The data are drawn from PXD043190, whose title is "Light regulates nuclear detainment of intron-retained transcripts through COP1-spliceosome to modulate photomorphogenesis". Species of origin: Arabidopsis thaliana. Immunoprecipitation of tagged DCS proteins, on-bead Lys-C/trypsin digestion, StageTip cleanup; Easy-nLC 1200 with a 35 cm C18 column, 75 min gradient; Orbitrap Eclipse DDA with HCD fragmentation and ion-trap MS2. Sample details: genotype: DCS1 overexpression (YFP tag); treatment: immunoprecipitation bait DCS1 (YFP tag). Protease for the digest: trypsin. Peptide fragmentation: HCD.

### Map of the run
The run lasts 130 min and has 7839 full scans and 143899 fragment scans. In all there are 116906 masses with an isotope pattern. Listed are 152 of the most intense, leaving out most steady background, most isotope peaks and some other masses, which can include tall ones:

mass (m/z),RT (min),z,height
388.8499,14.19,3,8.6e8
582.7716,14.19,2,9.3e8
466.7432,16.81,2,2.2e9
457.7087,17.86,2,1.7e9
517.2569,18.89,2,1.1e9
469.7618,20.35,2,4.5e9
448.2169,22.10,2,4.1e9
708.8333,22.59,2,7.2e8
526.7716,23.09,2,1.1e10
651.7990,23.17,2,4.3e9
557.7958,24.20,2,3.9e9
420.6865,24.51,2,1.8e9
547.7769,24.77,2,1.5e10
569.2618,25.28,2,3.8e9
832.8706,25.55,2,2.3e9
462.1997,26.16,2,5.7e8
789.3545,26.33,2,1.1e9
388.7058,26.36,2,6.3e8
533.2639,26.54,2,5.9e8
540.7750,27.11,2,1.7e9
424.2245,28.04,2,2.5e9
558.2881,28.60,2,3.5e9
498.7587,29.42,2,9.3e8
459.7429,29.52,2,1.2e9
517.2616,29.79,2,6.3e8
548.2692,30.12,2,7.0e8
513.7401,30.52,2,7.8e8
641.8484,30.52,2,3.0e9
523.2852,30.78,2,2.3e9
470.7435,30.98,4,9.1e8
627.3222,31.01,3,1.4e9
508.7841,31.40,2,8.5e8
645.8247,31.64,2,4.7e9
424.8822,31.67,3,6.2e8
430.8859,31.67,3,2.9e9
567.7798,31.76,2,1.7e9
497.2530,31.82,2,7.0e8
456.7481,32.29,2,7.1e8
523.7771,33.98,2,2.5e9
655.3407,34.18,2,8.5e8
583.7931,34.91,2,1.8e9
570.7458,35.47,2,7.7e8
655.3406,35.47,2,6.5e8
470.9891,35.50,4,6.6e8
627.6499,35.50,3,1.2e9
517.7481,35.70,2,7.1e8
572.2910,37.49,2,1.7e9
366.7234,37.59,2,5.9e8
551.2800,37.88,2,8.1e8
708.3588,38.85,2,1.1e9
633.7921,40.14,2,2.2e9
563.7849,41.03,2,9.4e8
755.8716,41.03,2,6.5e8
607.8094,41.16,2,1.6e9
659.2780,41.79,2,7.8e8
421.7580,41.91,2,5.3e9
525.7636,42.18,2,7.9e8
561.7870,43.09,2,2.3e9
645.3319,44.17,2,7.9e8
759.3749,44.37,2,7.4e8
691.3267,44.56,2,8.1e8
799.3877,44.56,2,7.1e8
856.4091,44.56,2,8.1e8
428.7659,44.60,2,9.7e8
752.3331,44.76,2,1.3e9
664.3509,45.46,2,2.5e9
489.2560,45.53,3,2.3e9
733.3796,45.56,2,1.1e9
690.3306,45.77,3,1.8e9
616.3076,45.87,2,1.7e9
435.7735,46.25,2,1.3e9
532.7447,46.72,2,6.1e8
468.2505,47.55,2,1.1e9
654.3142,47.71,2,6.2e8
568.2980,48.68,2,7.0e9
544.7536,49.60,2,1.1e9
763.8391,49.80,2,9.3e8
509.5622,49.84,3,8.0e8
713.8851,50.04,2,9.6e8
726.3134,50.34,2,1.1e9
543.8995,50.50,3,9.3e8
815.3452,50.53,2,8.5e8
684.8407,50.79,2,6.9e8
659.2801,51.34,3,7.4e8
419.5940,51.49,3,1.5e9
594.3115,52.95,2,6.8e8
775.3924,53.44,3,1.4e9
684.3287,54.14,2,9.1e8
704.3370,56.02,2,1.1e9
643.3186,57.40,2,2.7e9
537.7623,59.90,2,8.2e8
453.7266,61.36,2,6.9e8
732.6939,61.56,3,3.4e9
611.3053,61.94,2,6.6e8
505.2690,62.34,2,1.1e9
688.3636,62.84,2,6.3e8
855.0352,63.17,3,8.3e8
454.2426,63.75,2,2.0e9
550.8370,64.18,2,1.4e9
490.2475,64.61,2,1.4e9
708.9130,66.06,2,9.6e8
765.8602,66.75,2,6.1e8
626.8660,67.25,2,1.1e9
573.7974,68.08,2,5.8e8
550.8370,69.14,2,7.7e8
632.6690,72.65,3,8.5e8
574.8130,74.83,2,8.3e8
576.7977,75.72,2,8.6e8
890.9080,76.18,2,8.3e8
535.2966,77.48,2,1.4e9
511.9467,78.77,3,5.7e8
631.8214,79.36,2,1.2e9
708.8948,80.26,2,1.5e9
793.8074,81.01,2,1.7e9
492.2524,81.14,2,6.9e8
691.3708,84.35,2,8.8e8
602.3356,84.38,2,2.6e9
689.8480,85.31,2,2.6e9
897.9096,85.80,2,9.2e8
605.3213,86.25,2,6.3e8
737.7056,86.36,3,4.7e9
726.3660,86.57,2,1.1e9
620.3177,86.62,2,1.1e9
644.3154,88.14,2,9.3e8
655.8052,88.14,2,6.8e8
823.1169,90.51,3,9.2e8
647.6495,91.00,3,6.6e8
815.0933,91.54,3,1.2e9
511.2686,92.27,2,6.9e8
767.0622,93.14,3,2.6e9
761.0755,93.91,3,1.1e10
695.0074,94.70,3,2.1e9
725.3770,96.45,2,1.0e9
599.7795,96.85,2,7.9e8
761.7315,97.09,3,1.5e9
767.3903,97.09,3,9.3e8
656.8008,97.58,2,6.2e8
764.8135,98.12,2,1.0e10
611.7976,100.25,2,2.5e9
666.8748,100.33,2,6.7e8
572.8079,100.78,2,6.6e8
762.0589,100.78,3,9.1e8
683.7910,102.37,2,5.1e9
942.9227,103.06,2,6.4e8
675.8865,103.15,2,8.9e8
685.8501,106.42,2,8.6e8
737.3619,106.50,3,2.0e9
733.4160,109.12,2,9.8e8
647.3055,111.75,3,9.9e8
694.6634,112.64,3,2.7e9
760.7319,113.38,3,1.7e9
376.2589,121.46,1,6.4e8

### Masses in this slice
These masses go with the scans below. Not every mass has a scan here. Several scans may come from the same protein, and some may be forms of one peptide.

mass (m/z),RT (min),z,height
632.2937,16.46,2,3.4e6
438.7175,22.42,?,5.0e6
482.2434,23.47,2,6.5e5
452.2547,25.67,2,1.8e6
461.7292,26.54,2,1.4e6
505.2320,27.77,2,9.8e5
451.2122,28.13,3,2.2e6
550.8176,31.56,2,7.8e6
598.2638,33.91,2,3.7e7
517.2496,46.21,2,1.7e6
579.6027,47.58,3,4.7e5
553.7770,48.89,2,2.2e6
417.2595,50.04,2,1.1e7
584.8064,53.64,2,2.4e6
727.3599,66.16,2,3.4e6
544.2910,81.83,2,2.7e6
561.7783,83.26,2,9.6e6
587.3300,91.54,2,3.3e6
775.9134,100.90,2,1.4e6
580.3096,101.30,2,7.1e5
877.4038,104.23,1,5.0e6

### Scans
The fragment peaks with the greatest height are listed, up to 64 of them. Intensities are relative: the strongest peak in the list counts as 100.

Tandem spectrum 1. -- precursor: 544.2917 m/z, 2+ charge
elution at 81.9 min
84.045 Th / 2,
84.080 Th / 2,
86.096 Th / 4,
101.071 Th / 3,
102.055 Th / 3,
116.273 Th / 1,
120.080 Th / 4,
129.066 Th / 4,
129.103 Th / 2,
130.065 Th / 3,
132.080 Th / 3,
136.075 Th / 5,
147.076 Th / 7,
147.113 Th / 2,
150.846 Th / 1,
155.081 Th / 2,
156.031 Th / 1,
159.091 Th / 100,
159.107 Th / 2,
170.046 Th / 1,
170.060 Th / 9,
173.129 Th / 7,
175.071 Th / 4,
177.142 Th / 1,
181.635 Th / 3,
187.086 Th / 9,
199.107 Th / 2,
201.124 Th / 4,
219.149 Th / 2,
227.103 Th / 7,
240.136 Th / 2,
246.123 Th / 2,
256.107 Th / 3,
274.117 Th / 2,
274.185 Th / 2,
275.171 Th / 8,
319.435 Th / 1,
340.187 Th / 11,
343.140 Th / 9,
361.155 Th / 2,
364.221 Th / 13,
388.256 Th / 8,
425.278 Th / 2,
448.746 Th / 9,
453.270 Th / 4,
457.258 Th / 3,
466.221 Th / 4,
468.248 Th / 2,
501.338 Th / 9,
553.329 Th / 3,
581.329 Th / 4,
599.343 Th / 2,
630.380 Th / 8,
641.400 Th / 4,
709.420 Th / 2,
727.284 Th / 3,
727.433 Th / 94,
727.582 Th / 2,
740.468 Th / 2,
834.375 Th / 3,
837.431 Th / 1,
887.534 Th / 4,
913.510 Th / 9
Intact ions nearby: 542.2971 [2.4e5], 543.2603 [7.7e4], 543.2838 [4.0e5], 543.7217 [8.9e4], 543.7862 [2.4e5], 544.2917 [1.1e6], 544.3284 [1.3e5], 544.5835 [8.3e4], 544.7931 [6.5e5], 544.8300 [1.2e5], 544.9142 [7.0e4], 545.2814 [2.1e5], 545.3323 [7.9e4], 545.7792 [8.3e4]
Candidates:
- SSWPELLGAK [secure, 99%]
Marked peaks:
  84.045 Imm-E-H2O
  84.080 Imm-K-NH3
  86.096 Imm-L/I
  101.071 internal GA-CO
  102.055 Imm-E
  129.066 internal GA
  129.103 y1-H2O
  147.076 a2
  147.113 y1
  159.091 Imm-W
  175.071 b2
  199.107 internal PE-CO
  201.124 y2-NH3
  227.103 internal PE
  246.123 internal SW-CO
  256.107 internal SW-H2O
  274.117 internal SW
  275.171 y3
  340.187 internal PEL
  343.140 b3-H2O
  361.155 b3
  364.221 y7++
  388.256 y4
  448.746 y8-NH3++
  453.270 internal PELL
  457.258 y8++
  501.338 y5
  581.329 internal PELLGA
  630.380 y6
  709.420 y7-H2O
  727.433 y7
  913.510 y8

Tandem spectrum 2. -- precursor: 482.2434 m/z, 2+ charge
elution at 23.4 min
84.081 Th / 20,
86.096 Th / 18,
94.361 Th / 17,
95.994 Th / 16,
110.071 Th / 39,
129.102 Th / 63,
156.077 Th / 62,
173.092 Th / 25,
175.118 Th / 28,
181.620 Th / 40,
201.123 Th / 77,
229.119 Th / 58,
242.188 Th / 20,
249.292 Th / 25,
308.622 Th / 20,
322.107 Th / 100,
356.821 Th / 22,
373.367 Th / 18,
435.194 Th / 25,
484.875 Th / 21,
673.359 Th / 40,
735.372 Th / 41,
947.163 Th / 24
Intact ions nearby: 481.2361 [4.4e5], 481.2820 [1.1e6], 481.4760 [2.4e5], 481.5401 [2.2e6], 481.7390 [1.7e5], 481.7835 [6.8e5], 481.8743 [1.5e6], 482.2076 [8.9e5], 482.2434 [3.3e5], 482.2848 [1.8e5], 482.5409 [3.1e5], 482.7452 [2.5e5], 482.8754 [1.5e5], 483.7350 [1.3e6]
Candidates: unknown

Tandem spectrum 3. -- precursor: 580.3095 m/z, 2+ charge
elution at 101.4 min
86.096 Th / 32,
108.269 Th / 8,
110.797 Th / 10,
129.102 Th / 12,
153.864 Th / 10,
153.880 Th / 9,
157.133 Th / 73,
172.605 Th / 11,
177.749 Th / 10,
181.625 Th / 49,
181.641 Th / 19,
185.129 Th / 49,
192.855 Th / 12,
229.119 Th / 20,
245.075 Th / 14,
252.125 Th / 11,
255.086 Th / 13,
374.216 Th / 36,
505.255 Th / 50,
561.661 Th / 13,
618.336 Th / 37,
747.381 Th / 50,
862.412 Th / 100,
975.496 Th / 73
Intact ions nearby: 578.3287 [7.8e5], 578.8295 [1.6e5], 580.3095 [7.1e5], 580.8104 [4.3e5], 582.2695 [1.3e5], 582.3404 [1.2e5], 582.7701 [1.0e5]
Candidates:
- ALLDELMGAAR [secure, 99%]
Marked peaks:
  86.096 Imm-L/I
  157.133 a2
  185.129 b2
  229.119 internal LD
  245.075 internal DE
  374.216 y4
  505.255 y5
  618.336 y6
  747.381 y7
  862.412 y8
  975.496 y9

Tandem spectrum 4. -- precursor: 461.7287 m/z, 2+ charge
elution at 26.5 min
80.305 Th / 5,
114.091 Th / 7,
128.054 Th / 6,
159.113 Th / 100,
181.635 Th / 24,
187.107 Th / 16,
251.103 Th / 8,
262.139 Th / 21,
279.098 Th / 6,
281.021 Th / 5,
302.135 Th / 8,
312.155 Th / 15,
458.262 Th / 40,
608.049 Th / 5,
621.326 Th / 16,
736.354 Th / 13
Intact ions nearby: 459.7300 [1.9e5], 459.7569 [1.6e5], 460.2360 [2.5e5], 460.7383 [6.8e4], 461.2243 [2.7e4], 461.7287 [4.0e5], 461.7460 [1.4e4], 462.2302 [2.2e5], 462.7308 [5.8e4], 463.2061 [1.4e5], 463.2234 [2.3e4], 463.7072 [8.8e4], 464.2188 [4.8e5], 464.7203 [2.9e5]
Candidates:
- SVDYPVDK [secure, 98%]
Marked peaks:
  159.113 a2
  187.107 b2
  251.103 internal DY-CO
  262.139 y2
  279.098 internal DY
  302.135 b3
  312.155 internal PVD
  458.262 y4
  621.326 y5
  736.354 y6

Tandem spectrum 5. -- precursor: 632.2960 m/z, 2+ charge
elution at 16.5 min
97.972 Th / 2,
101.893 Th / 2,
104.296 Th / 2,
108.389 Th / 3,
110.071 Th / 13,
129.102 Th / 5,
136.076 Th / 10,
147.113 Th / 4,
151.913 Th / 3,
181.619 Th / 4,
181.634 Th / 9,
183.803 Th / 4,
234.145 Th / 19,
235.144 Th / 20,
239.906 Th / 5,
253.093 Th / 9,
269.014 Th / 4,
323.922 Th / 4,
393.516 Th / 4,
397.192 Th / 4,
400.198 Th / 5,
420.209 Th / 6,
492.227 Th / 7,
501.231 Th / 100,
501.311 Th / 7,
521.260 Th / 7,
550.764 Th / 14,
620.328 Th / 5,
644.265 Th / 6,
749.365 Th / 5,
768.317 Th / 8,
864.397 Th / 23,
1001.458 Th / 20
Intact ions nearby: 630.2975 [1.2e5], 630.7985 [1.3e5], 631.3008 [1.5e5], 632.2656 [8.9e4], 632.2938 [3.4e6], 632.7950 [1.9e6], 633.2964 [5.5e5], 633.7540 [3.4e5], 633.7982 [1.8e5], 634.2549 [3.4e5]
Candidates:
- YVHDEVTGESK [secure, 99%]
Marked peaks:
  110.071 Imm-H
  129.102 y1-H2O
  136.076 Imm-Y
  147.113 y1
  234.145 y2
  235.144 a2
  253.093 internal HD
  400.198 b3
  420.209 y4
  492.227 y9-H2O++
  501.231 y9++
  521.260 y5
  550.764 y10++
  620.328 y6
  644.265 b5
  749.365 y7
  864.397 y8
  1001.458 y9

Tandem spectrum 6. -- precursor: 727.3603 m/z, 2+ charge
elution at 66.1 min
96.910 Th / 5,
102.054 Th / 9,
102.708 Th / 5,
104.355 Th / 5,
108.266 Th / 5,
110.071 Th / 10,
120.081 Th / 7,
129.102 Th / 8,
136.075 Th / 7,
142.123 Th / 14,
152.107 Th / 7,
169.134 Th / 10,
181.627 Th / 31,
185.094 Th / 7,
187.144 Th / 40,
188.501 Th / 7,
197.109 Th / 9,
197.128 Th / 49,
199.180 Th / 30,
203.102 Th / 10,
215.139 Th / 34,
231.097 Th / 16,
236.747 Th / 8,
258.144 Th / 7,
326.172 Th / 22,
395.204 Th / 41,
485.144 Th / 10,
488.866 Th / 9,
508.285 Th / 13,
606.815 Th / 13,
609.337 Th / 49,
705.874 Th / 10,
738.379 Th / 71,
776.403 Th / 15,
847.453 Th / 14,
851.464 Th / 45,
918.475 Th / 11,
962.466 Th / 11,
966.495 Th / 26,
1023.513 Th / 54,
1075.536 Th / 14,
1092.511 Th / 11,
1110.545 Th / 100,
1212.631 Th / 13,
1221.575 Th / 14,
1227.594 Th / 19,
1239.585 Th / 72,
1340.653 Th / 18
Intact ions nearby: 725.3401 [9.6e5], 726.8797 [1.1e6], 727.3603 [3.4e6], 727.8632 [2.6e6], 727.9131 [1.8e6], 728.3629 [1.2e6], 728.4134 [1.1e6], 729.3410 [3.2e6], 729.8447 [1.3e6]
Candidates:
- LTESGDIETIGRY [secure, 99%]
Marked peaks:
  102.054 Imm-E
  136.075 Imm-Y
  187.144 a2
  197.128 b2-H2O
  203.102 internal TE-CO
  215.139 b2
  231.097 internal TE
  326.172 b3-H2O
  395.204 y3
  508.285 y4
  609.337 y5
  738.379 y6
  851.464 y7
  966.495 y8
  1023.513 y9
  1110.545 y10
  1221.575 y11-H2O
  1239.585 y11

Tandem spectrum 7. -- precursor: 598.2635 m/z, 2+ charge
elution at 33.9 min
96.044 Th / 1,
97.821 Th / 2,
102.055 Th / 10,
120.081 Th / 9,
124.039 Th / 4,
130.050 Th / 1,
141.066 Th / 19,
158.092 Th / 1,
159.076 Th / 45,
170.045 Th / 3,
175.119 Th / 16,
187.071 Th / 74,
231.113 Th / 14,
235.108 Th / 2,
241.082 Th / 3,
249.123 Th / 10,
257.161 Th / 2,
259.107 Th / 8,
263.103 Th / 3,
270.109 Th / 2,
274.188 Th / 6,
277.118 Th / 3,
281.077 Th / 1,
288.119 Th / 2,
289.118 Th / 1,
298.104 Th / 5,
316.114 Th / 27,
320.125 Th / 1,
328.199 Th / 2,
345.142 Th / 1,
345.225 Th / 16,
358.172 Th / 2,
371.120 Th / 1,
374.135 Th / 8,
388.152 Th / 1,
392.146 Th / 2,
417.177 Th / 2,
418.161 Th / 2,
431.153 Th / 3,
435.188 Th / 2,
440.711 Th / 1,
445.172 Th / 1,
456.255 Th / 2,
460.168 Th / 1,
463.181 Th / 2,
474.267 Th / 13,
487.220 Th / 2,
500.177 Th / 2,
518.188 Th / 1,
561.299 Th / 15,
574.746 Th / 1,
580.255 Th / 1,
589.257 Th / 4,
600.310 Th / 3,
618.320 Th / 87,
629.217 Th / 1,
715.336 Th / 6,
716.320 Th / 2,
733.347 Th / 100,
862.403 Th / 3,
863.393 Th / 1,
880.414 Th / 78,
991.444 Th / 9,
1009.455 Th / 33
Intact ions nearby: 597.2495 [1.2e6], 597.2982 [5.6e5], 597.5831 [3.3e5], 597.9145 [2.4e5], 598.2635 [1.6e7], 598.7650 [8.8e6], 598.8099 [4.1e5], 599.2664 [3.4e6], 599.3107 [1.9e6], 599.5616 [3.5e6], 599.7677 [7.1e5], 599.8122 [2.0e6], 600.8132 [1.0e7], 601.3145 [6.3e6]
Candidates:
- GEEFDGSEAVR [secure, 99%]
Marked peaks:
  102.055 Imm-E
  120.081 Imm-F
  158.092 y1-NH3
  159.076 a2
  175.119 y1
  187.071 b2
  235.108 internal FD-CO
  249.123 internal EF-CO
  257.161 y2-NH3
  259.107 internal EF-H2O
  263.103 internal FD
  274.188 y2
  277.118 internal EF
  288.119 a3
  298.104 b3-H2O
  316.114 b3
  320.125 internal FDG
  328.199 y3-NH3
  345.142 internal GSEA
  345.225 y3
  358.172 y7-H2O++
  374.135 internal EFD-H2O
  392.146 internal EFD
  435.188 a4
  440.711 y8++
  445.172 b4-H2O
  456.255 y4-H2O
  463.181 b4
  474.267 y4
  561.299 y5
  589.257 precursor-H2O++
  600.310 y6-H2O
  618.320 y6
  715.336 y7-H2O
  716.320 y7-NH3
  733.347 y7
  862.403 y8-H2O
  863.393 y8-NH3
  880.414 y8
  991.444 y9-H2O
  1009.455 y9

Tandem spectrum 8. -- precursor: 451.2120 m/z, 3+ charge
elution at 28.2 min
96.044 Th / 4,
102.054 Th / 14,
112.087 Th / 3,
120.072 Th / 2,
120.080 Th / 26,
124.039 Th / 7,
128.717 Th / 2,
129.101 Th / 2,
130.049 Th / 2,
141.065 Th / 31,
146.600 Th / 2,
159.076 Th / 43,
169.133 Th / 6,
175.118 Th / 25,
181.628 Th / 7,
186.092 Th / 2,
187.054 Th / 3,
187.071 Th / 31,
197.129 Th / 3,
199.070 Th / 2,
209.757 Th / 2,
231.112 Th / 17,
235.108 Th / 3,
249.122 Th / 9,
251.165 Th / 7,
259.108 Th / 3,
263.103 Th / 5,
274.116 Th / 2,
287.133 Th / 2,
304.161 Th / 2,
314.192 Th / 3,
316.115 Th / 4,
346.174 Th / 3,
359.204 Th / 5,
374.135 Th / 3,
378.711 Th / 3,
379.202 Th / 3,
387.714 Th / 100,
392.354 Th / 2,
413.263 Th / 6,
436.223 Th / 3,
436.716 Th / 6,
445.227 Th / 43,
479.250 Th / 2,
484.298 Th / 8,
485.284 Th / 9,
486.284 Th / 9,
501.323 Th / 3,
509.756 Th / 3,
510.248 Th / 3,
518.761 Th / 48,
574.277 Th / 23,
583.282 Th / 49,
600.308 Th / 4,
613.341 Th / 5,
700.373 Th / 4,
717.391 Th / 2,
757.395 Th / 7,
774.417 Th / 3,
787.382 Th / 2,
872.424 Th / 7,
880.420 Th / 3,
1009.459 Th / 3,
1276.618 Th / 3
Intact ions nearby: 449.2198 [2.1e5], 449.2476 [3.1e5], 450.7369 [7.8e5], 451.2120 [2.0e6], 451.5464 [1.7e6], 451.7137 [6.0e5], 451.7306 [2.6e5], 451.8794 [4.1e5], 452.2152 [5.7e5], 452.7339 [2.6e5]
Relative to scan 7, the neutral mass is about 156.10 Da heavier. Recurring here: scan 7's b2, b3 and y1. Moved by the same mass, divided by the ion's charge: that scan's y3 to 501.323 (y4 here), y5 to 717.391 (y6 here), y6 to 774.417 (y7 here), y8++ to 518.761 (y9++ here).
Candidates:
- GEEFDGSEAVRR [secure, 99%]
Marked peaks:
  102.054 Imm-E
  112.087 Imm-R-NH3
  120.080 Imm-F
  159.076 a2
  175.118 y1
  187.071 b2
  235.108 internal FD-CO
  251.165 y4++
  263.103 internal FD
  314.192 y2-NH3
  316.115 b3
  346.174 y9+++
  359.204 y6++
  378.711 y7-H2O++
  379.202 y7-NH3++
  387.714 y7++
  413.263 y3-NH3
  436.223 y8-H2O++
  436.716 y8-NH3++
  445.227 y8++
  484.298 y4-NH3
  501.323 y4
  509.756 y9-H2O++
  510.248 y9-NH3++
  518.761 y9++
  574.277 y10-H2O++
  583.282 y10++
  613.341 y5-NH3
  700.373 y6-NH3
  717.391 y6
  757.395 y7-NH3
  774.417 y7
  872.424 y8-NH3

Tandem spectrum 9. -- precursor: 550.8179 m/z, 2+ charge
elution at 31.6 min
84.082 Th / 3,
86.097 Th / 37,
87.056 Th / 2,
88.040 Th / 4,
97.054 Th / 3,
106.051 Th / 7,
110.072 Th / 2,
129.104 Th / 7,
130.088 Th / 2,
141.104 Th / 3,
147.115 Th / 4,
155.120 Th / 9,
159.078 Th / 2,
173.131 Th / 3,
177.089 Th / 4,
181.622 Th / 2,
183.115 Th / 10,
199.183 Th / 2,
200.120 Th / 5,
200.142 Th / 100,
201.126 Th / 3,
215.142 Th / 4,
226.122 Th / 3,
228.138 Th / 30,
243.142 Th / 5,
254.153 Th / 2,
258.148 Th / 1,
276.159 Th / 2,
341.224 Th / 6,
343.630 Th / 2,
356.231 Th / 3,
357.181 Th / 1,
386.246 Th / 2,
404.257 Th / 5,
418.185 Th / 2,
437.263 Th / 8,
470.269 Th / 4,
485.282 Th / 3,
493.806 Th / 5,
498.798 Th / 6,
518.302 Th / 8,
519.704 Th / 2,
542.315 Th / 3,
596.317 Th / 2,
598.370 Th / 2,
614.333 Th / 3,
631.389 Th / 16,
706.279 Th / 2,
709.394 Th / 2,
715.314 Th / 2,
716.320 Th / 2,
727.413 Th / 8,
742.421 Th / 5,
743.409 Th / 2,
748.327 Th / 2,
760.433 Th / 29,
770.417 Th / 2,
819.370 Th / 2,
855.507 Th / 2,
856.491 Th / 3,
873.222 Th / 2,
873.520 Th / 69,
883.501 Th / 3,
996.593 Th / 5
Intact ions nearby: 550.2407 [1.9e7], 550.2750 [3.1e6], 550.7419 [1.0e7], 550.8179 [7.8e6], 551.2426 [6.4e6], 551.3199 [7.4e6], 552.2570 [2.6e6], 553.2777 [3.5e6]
Candidates:
- NILEINKEK [secure, 99%]
Marked peaks:
  84.082 Imm-K-NH3
  86.097 Imm-L/I
  87.056 a1
  129.104 y1-H2O
  130.088 y1-NH3
  147.115 y1
  200.142 a2
  228.138 b2
  258.148 y2-H2O
  276.159 y2
  341.224 b3
  357.181 internal EIN
  386.246 y3-H2O
  404.257 y3
  437.263 y7++
  470.269 b4
  485.282 internal EINK
  493.806 y8++
  518.302 y4
  542.315 precursor-NH3++
  631.389 y5
  742.421 y6-H2O
  743.409 y6-NH3
  760.433 y6
  855.507 y7-H2O
  856.491 y7-NH3
  873.520 y7

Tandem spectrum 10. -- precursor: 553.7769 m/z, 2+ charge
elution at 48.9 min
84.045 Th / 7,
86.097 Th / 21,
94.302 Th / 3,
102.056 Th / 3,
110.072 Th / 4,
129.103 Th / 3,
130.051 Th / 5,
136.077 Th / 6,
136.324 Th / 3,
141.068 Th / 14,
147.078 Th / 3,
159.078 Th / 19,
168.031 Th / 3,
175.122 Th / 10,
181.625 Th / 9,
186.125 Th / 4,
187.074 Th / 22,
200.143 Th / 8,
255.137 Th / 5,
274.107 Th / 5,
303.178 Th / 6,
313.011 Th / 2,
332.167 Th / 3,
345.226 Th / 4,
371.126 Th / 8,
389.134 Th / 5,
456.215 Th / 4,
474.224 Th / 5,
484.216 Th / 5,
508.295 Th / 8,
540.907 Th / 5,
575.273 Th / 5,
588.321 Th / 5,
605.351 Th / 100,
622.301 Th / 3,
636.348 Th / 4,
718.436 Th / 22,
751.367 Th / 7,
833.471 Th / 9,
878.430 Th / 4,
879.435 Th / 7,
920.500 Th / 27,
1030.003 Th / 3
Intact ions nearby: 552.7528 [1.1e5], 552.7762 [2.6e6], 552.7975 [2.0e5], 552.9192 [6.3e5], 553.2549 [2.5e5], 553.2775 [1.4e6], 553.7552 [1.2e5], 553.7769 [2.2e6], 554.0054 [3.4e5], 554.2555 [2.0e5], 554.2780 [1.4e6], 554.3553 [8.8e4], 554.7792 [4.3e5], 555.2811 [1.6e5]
Candidates:
- GESDLPYAVR [secure, 99%]
Marked peaks:
  84.045 Imm-E-H2O
  86.097 Imm-L/I
  102.056 Imm-E
  136.077 Imm-Y
  159.078 a2
  175.122 y1
  187.074 b2
  274.107 b3
  303.178 y5++
  332.167 internal PYA
  345.226 y3
  371.126 b4-H2O
  389.134 b4
  484.216 b5-H2O
  508.295 y4
  588.321 y5-NH3
  605.351 y5
  718.436 y6
  833.471 y7
  920.500 y8

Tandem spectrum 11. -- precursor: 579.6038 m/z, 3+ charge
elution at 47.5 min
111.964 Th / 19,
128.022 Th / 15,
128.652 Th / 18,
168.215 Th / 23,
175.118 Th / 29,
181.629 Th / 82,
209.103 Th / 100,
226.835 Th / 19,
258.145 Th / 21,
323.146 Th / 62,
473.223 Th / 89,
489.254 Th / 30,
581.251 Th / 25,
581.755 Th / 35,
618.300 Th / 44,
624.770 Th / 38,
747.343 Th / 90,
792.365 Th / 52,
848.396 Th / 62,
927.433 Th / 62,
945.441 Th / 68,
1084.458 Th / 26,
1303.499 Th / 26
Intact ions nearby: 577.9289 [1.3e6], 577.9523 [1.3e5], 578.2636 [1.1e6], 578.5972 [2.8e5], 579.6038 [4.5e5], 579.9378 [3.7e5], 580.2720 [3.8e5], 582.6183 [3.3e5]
Candidates:
- AHNPTGVDPTEEQWR [secure, 99%]
Marked peaks:
  175.118 y1
  209.103 b2
  258.145 internal TGV
  323.146 b3
  473.223 y7++
  489.254 y3
  618.300 y4
  624.770 b12++
  747.343 y5
  792.365 b8
  848.396 y6
  927.433 y7-H2O
  945.441 y7

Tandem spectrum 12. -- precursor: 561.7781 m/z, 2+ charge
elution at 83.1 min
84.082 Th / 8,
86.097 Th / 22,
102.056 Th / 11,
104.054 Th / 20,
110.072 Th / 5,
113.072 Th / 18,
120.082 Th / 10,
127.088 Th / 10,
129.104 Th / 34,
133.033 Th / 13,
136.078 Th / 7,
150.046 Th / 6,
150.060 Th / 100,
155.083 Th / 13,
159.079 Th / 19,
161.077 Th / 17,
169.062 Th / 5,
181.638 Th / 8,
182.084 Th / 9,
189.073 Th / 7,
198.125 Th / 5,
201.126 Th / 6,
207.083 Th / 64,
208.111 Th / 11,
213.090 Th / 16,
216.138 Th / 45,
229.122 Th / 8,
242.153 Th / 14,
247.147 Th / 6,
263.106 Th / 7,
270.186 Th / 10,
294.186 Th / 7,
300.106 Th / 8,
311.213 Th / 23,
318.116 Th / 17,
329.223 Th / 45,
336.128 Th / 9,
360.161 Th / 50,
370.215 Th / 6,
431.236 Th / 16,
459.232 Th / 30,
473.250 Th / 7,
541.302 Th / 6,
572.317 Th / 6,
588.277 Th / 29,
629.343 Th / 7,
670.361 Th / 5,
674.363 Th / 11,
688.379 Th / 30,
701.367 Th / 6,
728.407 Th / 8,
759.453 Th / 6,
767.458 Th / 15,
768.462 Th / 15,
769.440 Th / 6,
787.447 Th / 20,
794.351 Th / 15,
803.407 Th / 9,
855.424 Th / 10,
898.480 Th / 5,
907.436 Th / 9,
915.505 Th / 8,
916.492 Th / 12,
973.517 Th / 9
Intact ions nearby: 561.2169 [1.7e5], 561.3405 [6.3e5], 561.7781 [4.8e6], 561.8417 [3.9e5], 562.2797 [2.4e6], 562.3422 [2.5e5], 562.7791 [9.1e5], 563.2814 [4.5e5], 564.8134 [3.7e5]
Candidates:
- SKIPDFVEGM [secure, 99%]
Marked peaks:
  84.082 Imm-K-NH3
  86.097 Imm-L/I
  102.056 Imm-E
  104.054 Imm-M
  120.082 Imm-F
  150.060 y1
  189.073 y2-H2O
  198.125 b2-H2O
  201.126 internal VE-CO
  207.083 y2
  213.090 internal PD
  216.138 b2
  229.122 internal VE
  247.147 internal FV
  263.106 internal DF
  311.213 b3-H2O
  318.116 y3-H2O
  329.223 b3
  336.128 y3
  360.161 internal PDF
  459.232 internal PDFV
  473.250 internal IPDF
  541.302 b5
  588.277 internal PDFVE
  670.361 b6-H2O
  688.379 b6
  759.453 a7
  769.440 b7-H2O
  787.447 b7
  794.351 y7
  898.480 b8-H2O
  907.436 y8
  916.492 b8
  973.517 b9

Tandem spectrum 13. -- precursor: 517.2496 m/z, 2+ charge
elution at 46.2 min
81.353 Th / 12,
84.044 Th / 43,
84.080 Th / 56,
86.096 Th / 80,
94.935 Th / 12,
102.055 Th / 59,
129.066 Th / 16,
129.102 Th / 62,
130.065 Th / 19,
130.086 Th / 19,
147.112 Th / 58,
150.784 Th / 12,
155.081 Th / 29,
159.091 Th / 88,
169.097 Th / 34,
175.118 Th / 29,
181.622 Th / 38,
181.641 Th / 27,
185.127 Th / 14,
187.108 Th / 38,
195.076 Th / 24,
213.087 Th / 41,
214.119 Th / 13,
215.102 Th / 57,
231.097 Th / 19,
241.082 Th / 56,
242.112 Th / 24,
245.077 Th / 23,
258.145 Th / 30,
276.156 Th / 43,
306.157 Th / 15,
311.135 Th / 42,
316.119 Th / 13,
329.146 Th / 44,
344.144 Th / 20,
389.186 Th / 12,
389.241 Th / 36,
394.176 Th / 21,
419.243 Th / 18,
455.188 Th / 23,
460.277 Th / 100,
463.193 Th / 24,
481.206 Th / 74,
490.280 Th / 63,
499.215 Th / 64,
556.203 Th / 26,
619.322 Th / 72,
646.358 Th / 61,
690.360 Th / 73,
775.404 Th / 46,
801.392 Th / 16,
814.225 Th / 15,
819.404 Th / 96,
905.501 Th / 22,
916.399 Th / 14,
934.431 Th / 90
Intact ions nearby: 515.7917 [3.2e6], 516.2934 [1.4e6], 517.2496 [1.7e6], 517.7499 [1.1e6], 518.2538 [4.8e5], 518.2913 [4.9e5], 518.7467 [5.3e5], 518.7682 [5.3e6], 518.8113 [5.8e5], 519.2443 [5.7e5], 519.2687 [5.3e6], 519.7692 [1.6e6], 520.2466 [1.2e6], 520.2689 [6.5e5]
Candidates:
- VDEAEALMR [secure, 99%]
Marked peaks:
  84.044 Imm-E-H2O
  86.096 Imm-L/I
  102.055 Imm-E
  175.118 y1
  187.108 a2
  215.102 b2
  306.157 y2
  344.144 b3
  419.243 y3
  490.280 y4
  619.322 y5
  690.360 y6
  801.392 y7-H2O
  819.404 y7
  934.431 y8

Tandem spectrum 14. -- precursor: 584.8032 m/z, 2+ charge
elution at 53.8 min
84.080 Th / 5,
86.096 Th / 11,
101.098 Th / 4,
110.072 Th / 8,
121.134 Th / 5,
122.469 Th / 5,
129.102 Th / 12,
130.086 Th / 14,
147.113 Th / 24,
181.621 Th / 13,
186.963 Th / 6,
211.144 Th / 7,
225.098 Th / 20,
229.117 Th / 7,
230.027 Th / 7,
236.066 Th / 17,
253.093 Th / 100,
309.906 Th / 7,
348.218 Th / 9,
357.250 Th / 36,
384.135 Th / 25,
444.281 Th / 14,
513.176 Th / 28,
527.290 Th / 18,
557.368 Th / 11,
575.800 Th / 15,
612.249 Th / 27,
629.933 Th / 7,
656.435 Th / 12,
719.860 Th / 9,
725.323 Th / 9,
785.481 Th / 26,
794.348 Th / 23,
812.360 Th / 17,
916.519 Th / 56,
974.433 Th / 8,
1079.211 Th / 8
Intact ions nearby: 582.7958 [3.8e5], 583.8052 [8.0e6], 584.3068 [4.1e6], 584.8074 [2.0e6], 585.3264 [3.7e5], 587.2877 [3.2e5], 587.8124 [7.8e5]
Candidates:
- DHMEVLSPIK [secure, 99%]
Marked peaks:
  84.080 Imm-K-NH3
  86.096 Imm-L/I
  110.072 Imm-H
  129.102 y1-H2O
  130.086 y1-NH3
  147.113 y1
  211.144 internal PI
  225.098 a2
  229.117 internal EV
  253.093 b2
  357.250 y3
  384.135 b3
  444.281 y4
  513.176 b4
  527.290 y9++
  557.368 y5
  575.800 precursor-H2O++
  612.249 b5
  656.435 y6
  725.323 b6
  785.481 y7
  794.348 b7-H2O
  812.360 b7
  916.519 y8

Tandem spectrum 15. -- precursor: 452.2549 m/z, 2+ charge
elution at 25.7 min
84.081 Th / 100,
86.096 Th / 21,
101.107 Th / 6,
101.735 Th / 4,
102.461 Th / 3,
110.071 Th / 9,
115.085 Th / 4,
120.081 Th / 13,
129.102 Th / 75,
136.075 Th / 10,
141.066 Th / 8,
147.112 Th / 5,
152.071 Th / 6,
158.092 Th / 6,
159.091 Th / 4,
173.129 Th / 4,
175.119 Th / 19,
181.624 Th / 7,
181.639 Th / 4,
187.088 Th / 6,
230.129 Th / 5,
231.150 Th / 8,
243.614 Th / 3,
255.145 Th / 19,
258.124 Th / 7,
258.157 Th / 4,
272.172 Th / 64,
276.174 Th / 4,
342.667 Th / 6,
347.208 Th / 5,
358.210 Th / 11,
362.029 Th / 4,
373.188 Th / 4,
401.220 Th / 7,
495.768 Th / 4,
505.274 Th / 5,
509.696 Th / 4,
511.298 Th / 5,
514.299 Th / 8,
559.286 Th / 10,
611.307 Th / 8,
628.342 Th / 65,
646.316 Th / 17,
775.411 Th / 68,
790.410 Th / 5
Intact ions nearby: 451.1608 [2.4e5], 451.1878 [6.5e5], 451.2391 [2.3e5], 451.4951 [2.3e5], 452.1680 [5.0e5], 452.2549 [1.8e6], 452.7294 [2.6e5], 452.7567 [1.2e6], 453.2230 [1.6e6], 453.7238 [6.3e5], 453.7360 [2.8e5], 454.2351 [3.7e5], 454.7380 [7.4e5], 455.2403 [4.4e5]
Candidates:
- KFNIEPR [secure, 99%]
Marked peaks:
  84.081 Imm-K-NH3
  86.096 Imm-L/I
  101.107 a1
  120.081 Imm-F
  158.092 y1-NH3
  175.119 y1
  255.145 y2-NH3
  258.157 b2-H2O
  272.172 y2
  276.174 b2
  373.188 b3-NH3
  401.220 y3
  514.299 y4
  628.342 y5
  775.411 y6

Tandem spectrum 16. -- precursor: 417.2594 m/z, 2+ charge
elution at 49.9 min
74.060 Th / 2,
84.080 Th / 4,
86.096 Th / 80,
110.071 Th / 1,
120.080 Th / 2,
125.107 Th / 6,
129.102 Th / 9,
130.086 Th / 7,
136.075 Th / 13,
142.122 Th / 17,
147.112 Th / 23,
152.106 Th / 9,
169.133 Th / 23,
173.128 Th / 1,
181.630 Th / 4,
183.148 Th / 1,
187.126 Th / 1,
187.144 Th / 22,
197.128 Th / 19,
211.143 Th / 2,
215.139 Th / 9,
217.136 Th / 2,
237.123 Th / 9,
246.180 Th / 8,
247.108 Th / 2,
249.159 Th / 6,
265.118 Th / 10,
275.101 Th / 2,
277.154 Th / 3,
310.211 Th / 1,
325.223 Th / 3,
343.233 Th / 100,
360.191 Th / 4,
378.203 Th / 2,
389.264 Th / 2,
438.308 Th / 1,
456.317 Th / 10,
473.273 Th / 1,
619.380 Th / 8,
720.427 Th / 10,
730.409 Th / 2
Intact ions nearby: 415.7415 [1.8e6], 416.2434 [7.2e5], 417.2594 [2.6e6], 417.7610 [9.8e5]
Candidates:
- LTYIPVK [secure, 99%]
Marked peaks:
  74.060 Imm-T
  84.080 Imm-K-NH3
  86.096 Imm-L/I
  129.102 y1-H2O
  130.086 y1-NH3
  136.075 Imm-Y
  147.112 y1
  183.148 internal IP-CO
  187.144 a2
  197.128 b2-H2O
  211.143 internal IP
  215.139 b2
  237.123 internal TY-CO
  246.180 y2
  247.108 internal TY-H2O
  249.159 internal YI-CO
  265.118 internal TY
  277.154 internal YI
  310.211 internal IPV
  325.223 y3-H2O
  343.233 y3
  360.191 b3-H2O
  378.203 b3
  438.308 y4-H2O
  456.317 y4
  473.273 b4-H2O
  619.380 y5
  720.427 y6

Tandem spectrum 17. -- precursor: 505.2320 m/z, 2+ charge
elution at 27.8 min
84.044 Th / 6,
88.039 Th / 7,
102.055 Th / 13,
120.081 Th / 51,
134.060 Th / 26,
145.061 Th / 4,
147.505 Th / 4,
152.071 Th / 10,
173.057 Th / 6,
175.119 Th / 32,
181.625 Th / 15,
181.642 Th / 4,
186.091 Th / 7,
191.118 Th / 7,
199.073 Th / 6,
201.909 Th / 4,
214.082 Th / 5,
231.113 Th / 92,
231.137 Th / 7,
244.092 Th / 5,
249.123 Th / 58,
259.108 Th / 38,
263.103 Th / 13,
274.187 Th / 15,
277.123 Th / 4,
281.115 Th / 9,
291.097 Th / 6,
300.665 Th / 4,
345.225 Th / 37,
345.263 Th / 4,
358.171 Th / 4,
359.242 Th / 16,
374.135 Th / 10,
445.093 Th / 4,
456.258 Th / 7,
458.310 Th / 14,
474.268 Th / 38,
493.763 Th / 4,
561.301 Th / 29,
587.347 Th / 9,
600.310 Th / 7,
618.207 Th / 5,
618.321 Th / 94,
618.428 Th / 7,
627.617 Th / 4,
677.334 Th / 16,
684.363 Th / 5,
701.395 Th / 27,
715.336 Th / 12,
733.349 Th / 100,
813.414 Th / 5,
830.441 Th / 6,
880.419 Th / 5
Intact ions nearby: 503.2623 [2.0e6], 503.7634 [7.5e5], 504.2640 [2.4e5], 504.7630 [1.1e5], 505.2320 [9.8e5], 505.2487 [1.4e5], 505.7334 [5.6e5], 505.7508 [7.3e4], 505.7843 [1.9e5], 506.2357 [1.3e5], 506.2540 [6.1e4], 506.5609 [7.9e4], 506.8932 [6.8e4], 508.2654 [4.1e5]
Against scan 7, this peptide measures about 186.06 Da lighter. Recurring here: that scan's y1, y2, y3, y4, y5, y6, y7 and y8.
Candidates:
- EFDGSEAVR [secure, 99%]
Marked peaks:
  84.044 Imm-E-H2O
  88.039 Imm-D
  102.055 a1
  120.081 Imm-F
  145.061 internal GS
  173.057 internal DG
  175.119 y1
  249.123 a2
  259.108 b2-H2O
  263.103 internal FD
  274.187 y2
  345.225 y3
  358.171 y7-H2O++
  374.135 b3-H2O
  456.258 y4-H2O
  474.268 y4
  561.301 y5
  600.310 y6-H2O
  618.321 y6
  715.336 y7-H2O
  733.349 y7
  880.419 y8

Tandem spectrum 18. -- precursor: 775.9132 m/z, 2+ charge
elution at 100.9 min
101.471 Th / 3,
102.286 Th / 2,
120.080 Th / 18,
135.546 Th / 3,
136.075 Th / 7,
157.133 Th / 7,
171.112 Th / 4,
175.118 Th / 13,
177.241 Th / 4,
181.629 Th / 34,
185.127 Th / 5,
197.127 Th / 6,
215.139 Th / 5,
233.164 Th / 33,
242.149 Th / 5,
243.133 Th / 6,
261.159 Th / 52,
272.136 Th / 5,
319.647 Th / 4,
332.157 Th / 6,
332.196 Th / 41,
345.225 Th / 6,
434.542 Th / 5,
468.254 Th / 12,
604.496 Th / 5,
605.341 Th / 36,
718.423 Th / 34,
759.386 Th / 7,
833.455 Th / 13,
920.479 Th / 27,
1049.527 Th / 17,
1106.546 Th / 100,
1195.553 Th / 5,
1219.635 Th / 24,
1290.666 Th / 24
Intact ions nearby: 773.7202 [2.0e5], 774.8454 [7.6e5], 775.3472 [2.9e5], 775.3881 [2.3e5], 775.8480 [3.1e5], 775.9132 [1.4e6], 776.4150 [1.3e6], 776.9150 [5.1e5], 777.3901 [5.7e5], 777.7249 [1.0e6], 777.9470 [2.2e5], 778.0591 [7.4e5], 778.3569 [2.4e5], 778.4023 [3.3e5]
Relative to scan 10, this peptide measures about 444.27 Da heavier. Recurring here: that scan's y1, y3, y5, y6, y7 and y8.
Candidates:
- LFALGESDLPYAVR [secure, 99%]
Marked peaks:
  120.080 Imm-F
  136.075 Imm-Y
  157.133 internal AL-CO
  171.112 internal LG
  175.118 y1
  185.127 internal AL
  233.164 a2
  242.149 internal ALG
  261.159 b2
  332.157 internal PYA
  332.196 b3
  345.225 y3
  605.341 y5
  718.423 y6
  833.455 y7
  920.479 y8
  1049.527 y9
  1106.546 y10
  1219.635 y11
  1290.666 y12

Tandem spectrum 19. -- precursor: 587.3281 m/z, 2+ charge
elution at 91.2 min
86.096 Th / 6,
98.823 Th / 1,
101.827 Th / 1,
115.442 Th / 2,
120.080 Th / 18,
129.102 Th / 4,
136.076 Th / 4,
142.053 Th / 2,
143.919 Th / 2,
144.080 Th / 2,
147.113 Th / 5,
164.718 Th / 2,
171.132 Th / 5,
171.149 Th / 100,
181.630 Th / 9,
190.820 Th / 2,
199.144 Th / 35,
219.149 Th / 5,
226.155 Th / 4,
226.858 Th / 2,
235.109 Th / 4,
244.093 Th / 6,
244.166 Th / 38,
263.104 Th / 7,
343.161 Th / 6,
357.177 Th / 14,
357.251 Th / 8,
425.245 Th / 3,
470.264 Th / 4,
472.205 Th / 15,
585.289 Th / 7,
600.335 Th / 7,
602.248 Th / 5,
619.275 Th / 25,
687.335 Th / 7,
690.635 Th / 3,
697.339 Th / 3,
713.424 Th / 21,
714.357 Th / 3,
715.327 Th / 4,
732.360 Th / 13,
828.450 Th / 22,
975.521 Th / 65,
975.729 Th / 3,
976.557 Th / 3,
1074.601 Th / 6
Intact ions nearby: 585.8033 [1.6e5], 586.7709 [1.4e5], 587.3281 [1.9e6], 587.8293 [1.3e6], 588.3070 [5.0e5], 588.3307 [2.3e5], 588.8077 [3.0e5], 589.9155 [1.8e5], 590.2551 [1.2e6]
Candidates:
- VVFDLNEIPK [secure, 99%]
Marked peaks:
  86.096 Imm-L/I
  120.080 Imm-F
  129.102 y1-H2O
  147.113 y1
  171.149 a2
  199.144 b2
  226.155 y2-H2O
  235.109 internal FD-CO
  244.093 internal NE
  244.166 y2
  263.104 internal FD
  343.161 internal DLN
  357.177 internal LNE
  357.251 y3
  470.264 internal LNEI
  472.205 internal DLNE
  600.335 y5
  713.424 y6
  828.450 y7
  975.521 y8
  1074.601 y9

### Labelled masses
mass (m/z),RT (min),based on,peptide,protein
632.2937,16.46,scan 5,YVHDEVTGESK,CCD4
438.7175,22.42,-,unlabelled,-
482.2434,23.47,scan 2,unlabelled,-
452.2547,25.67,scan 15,KFNIEPR,CESA1 (or a close relative)
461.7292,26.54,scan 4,SVDYPVDK,CESA1
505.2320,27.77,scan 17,EFDGSEAVR,DIM
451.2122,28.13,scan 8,GEEFDGSEAVRR,DIM
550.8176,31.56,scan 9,NILEINKEK,DIM
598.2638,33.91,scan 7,GEEFDGSEAVR,DIM
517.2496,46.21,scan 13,VDEAEALMR,LUC7RL
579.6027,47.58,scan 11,AHNPTGVDPTEEQWR,ASP1
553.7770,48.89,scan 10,GESDLPYAVR,CCD4
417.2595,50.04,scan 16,LTYIPVK,DIM
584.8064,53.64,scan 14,DHMEVLSPIK,ARP4
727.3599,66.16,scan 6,LTESGDIETIGRY,CCD4
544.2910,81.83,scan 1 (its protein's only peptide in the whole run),SSWPELLGAK,UPI (rests on one peptide)
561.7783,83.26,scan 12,SKIPDFVEGM,DIM
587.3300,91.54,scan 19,VVFDLNEIPK,FTIP4
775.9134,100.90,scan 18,LFALGESDLPYAVR,CCD4
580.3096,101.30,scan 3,ALLDELMGAAR,LUC7RL
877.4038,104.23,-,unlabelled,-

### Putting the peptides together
- Scans 3 and 13: 2 peptides of Arginine-aspartate-rich RNA binding protein-like (LUC7RL, P94088). These scans cover residues 6-16 and 154-162 of its 334 residues.
- Scans 4 and 15: 2 peptides of Cellulose synthase A catalytic subunit 1 [UDP-forming] (CESA1, O48946). These scans cover residues 380-387 and 421-427 of its 1081 residues. 1 of the peptides could also come from a close relative.
- Scans 5, 6, 10 and 18: 4 peptides of Probable carotenoid cleavage dioxygenase 4, chloroplastic (CCD4, O49675). These scans cover residues 248-274 and 545-555 of its 595 residues.
- Scans 7, 8, 9, 12, 16 and 17: 6 peptides of Delta(24)-sterol reductase (DIM, Q39085). These scans cover residues 117-125, 238-244, 266-275 and 470-481 of its 561 residues.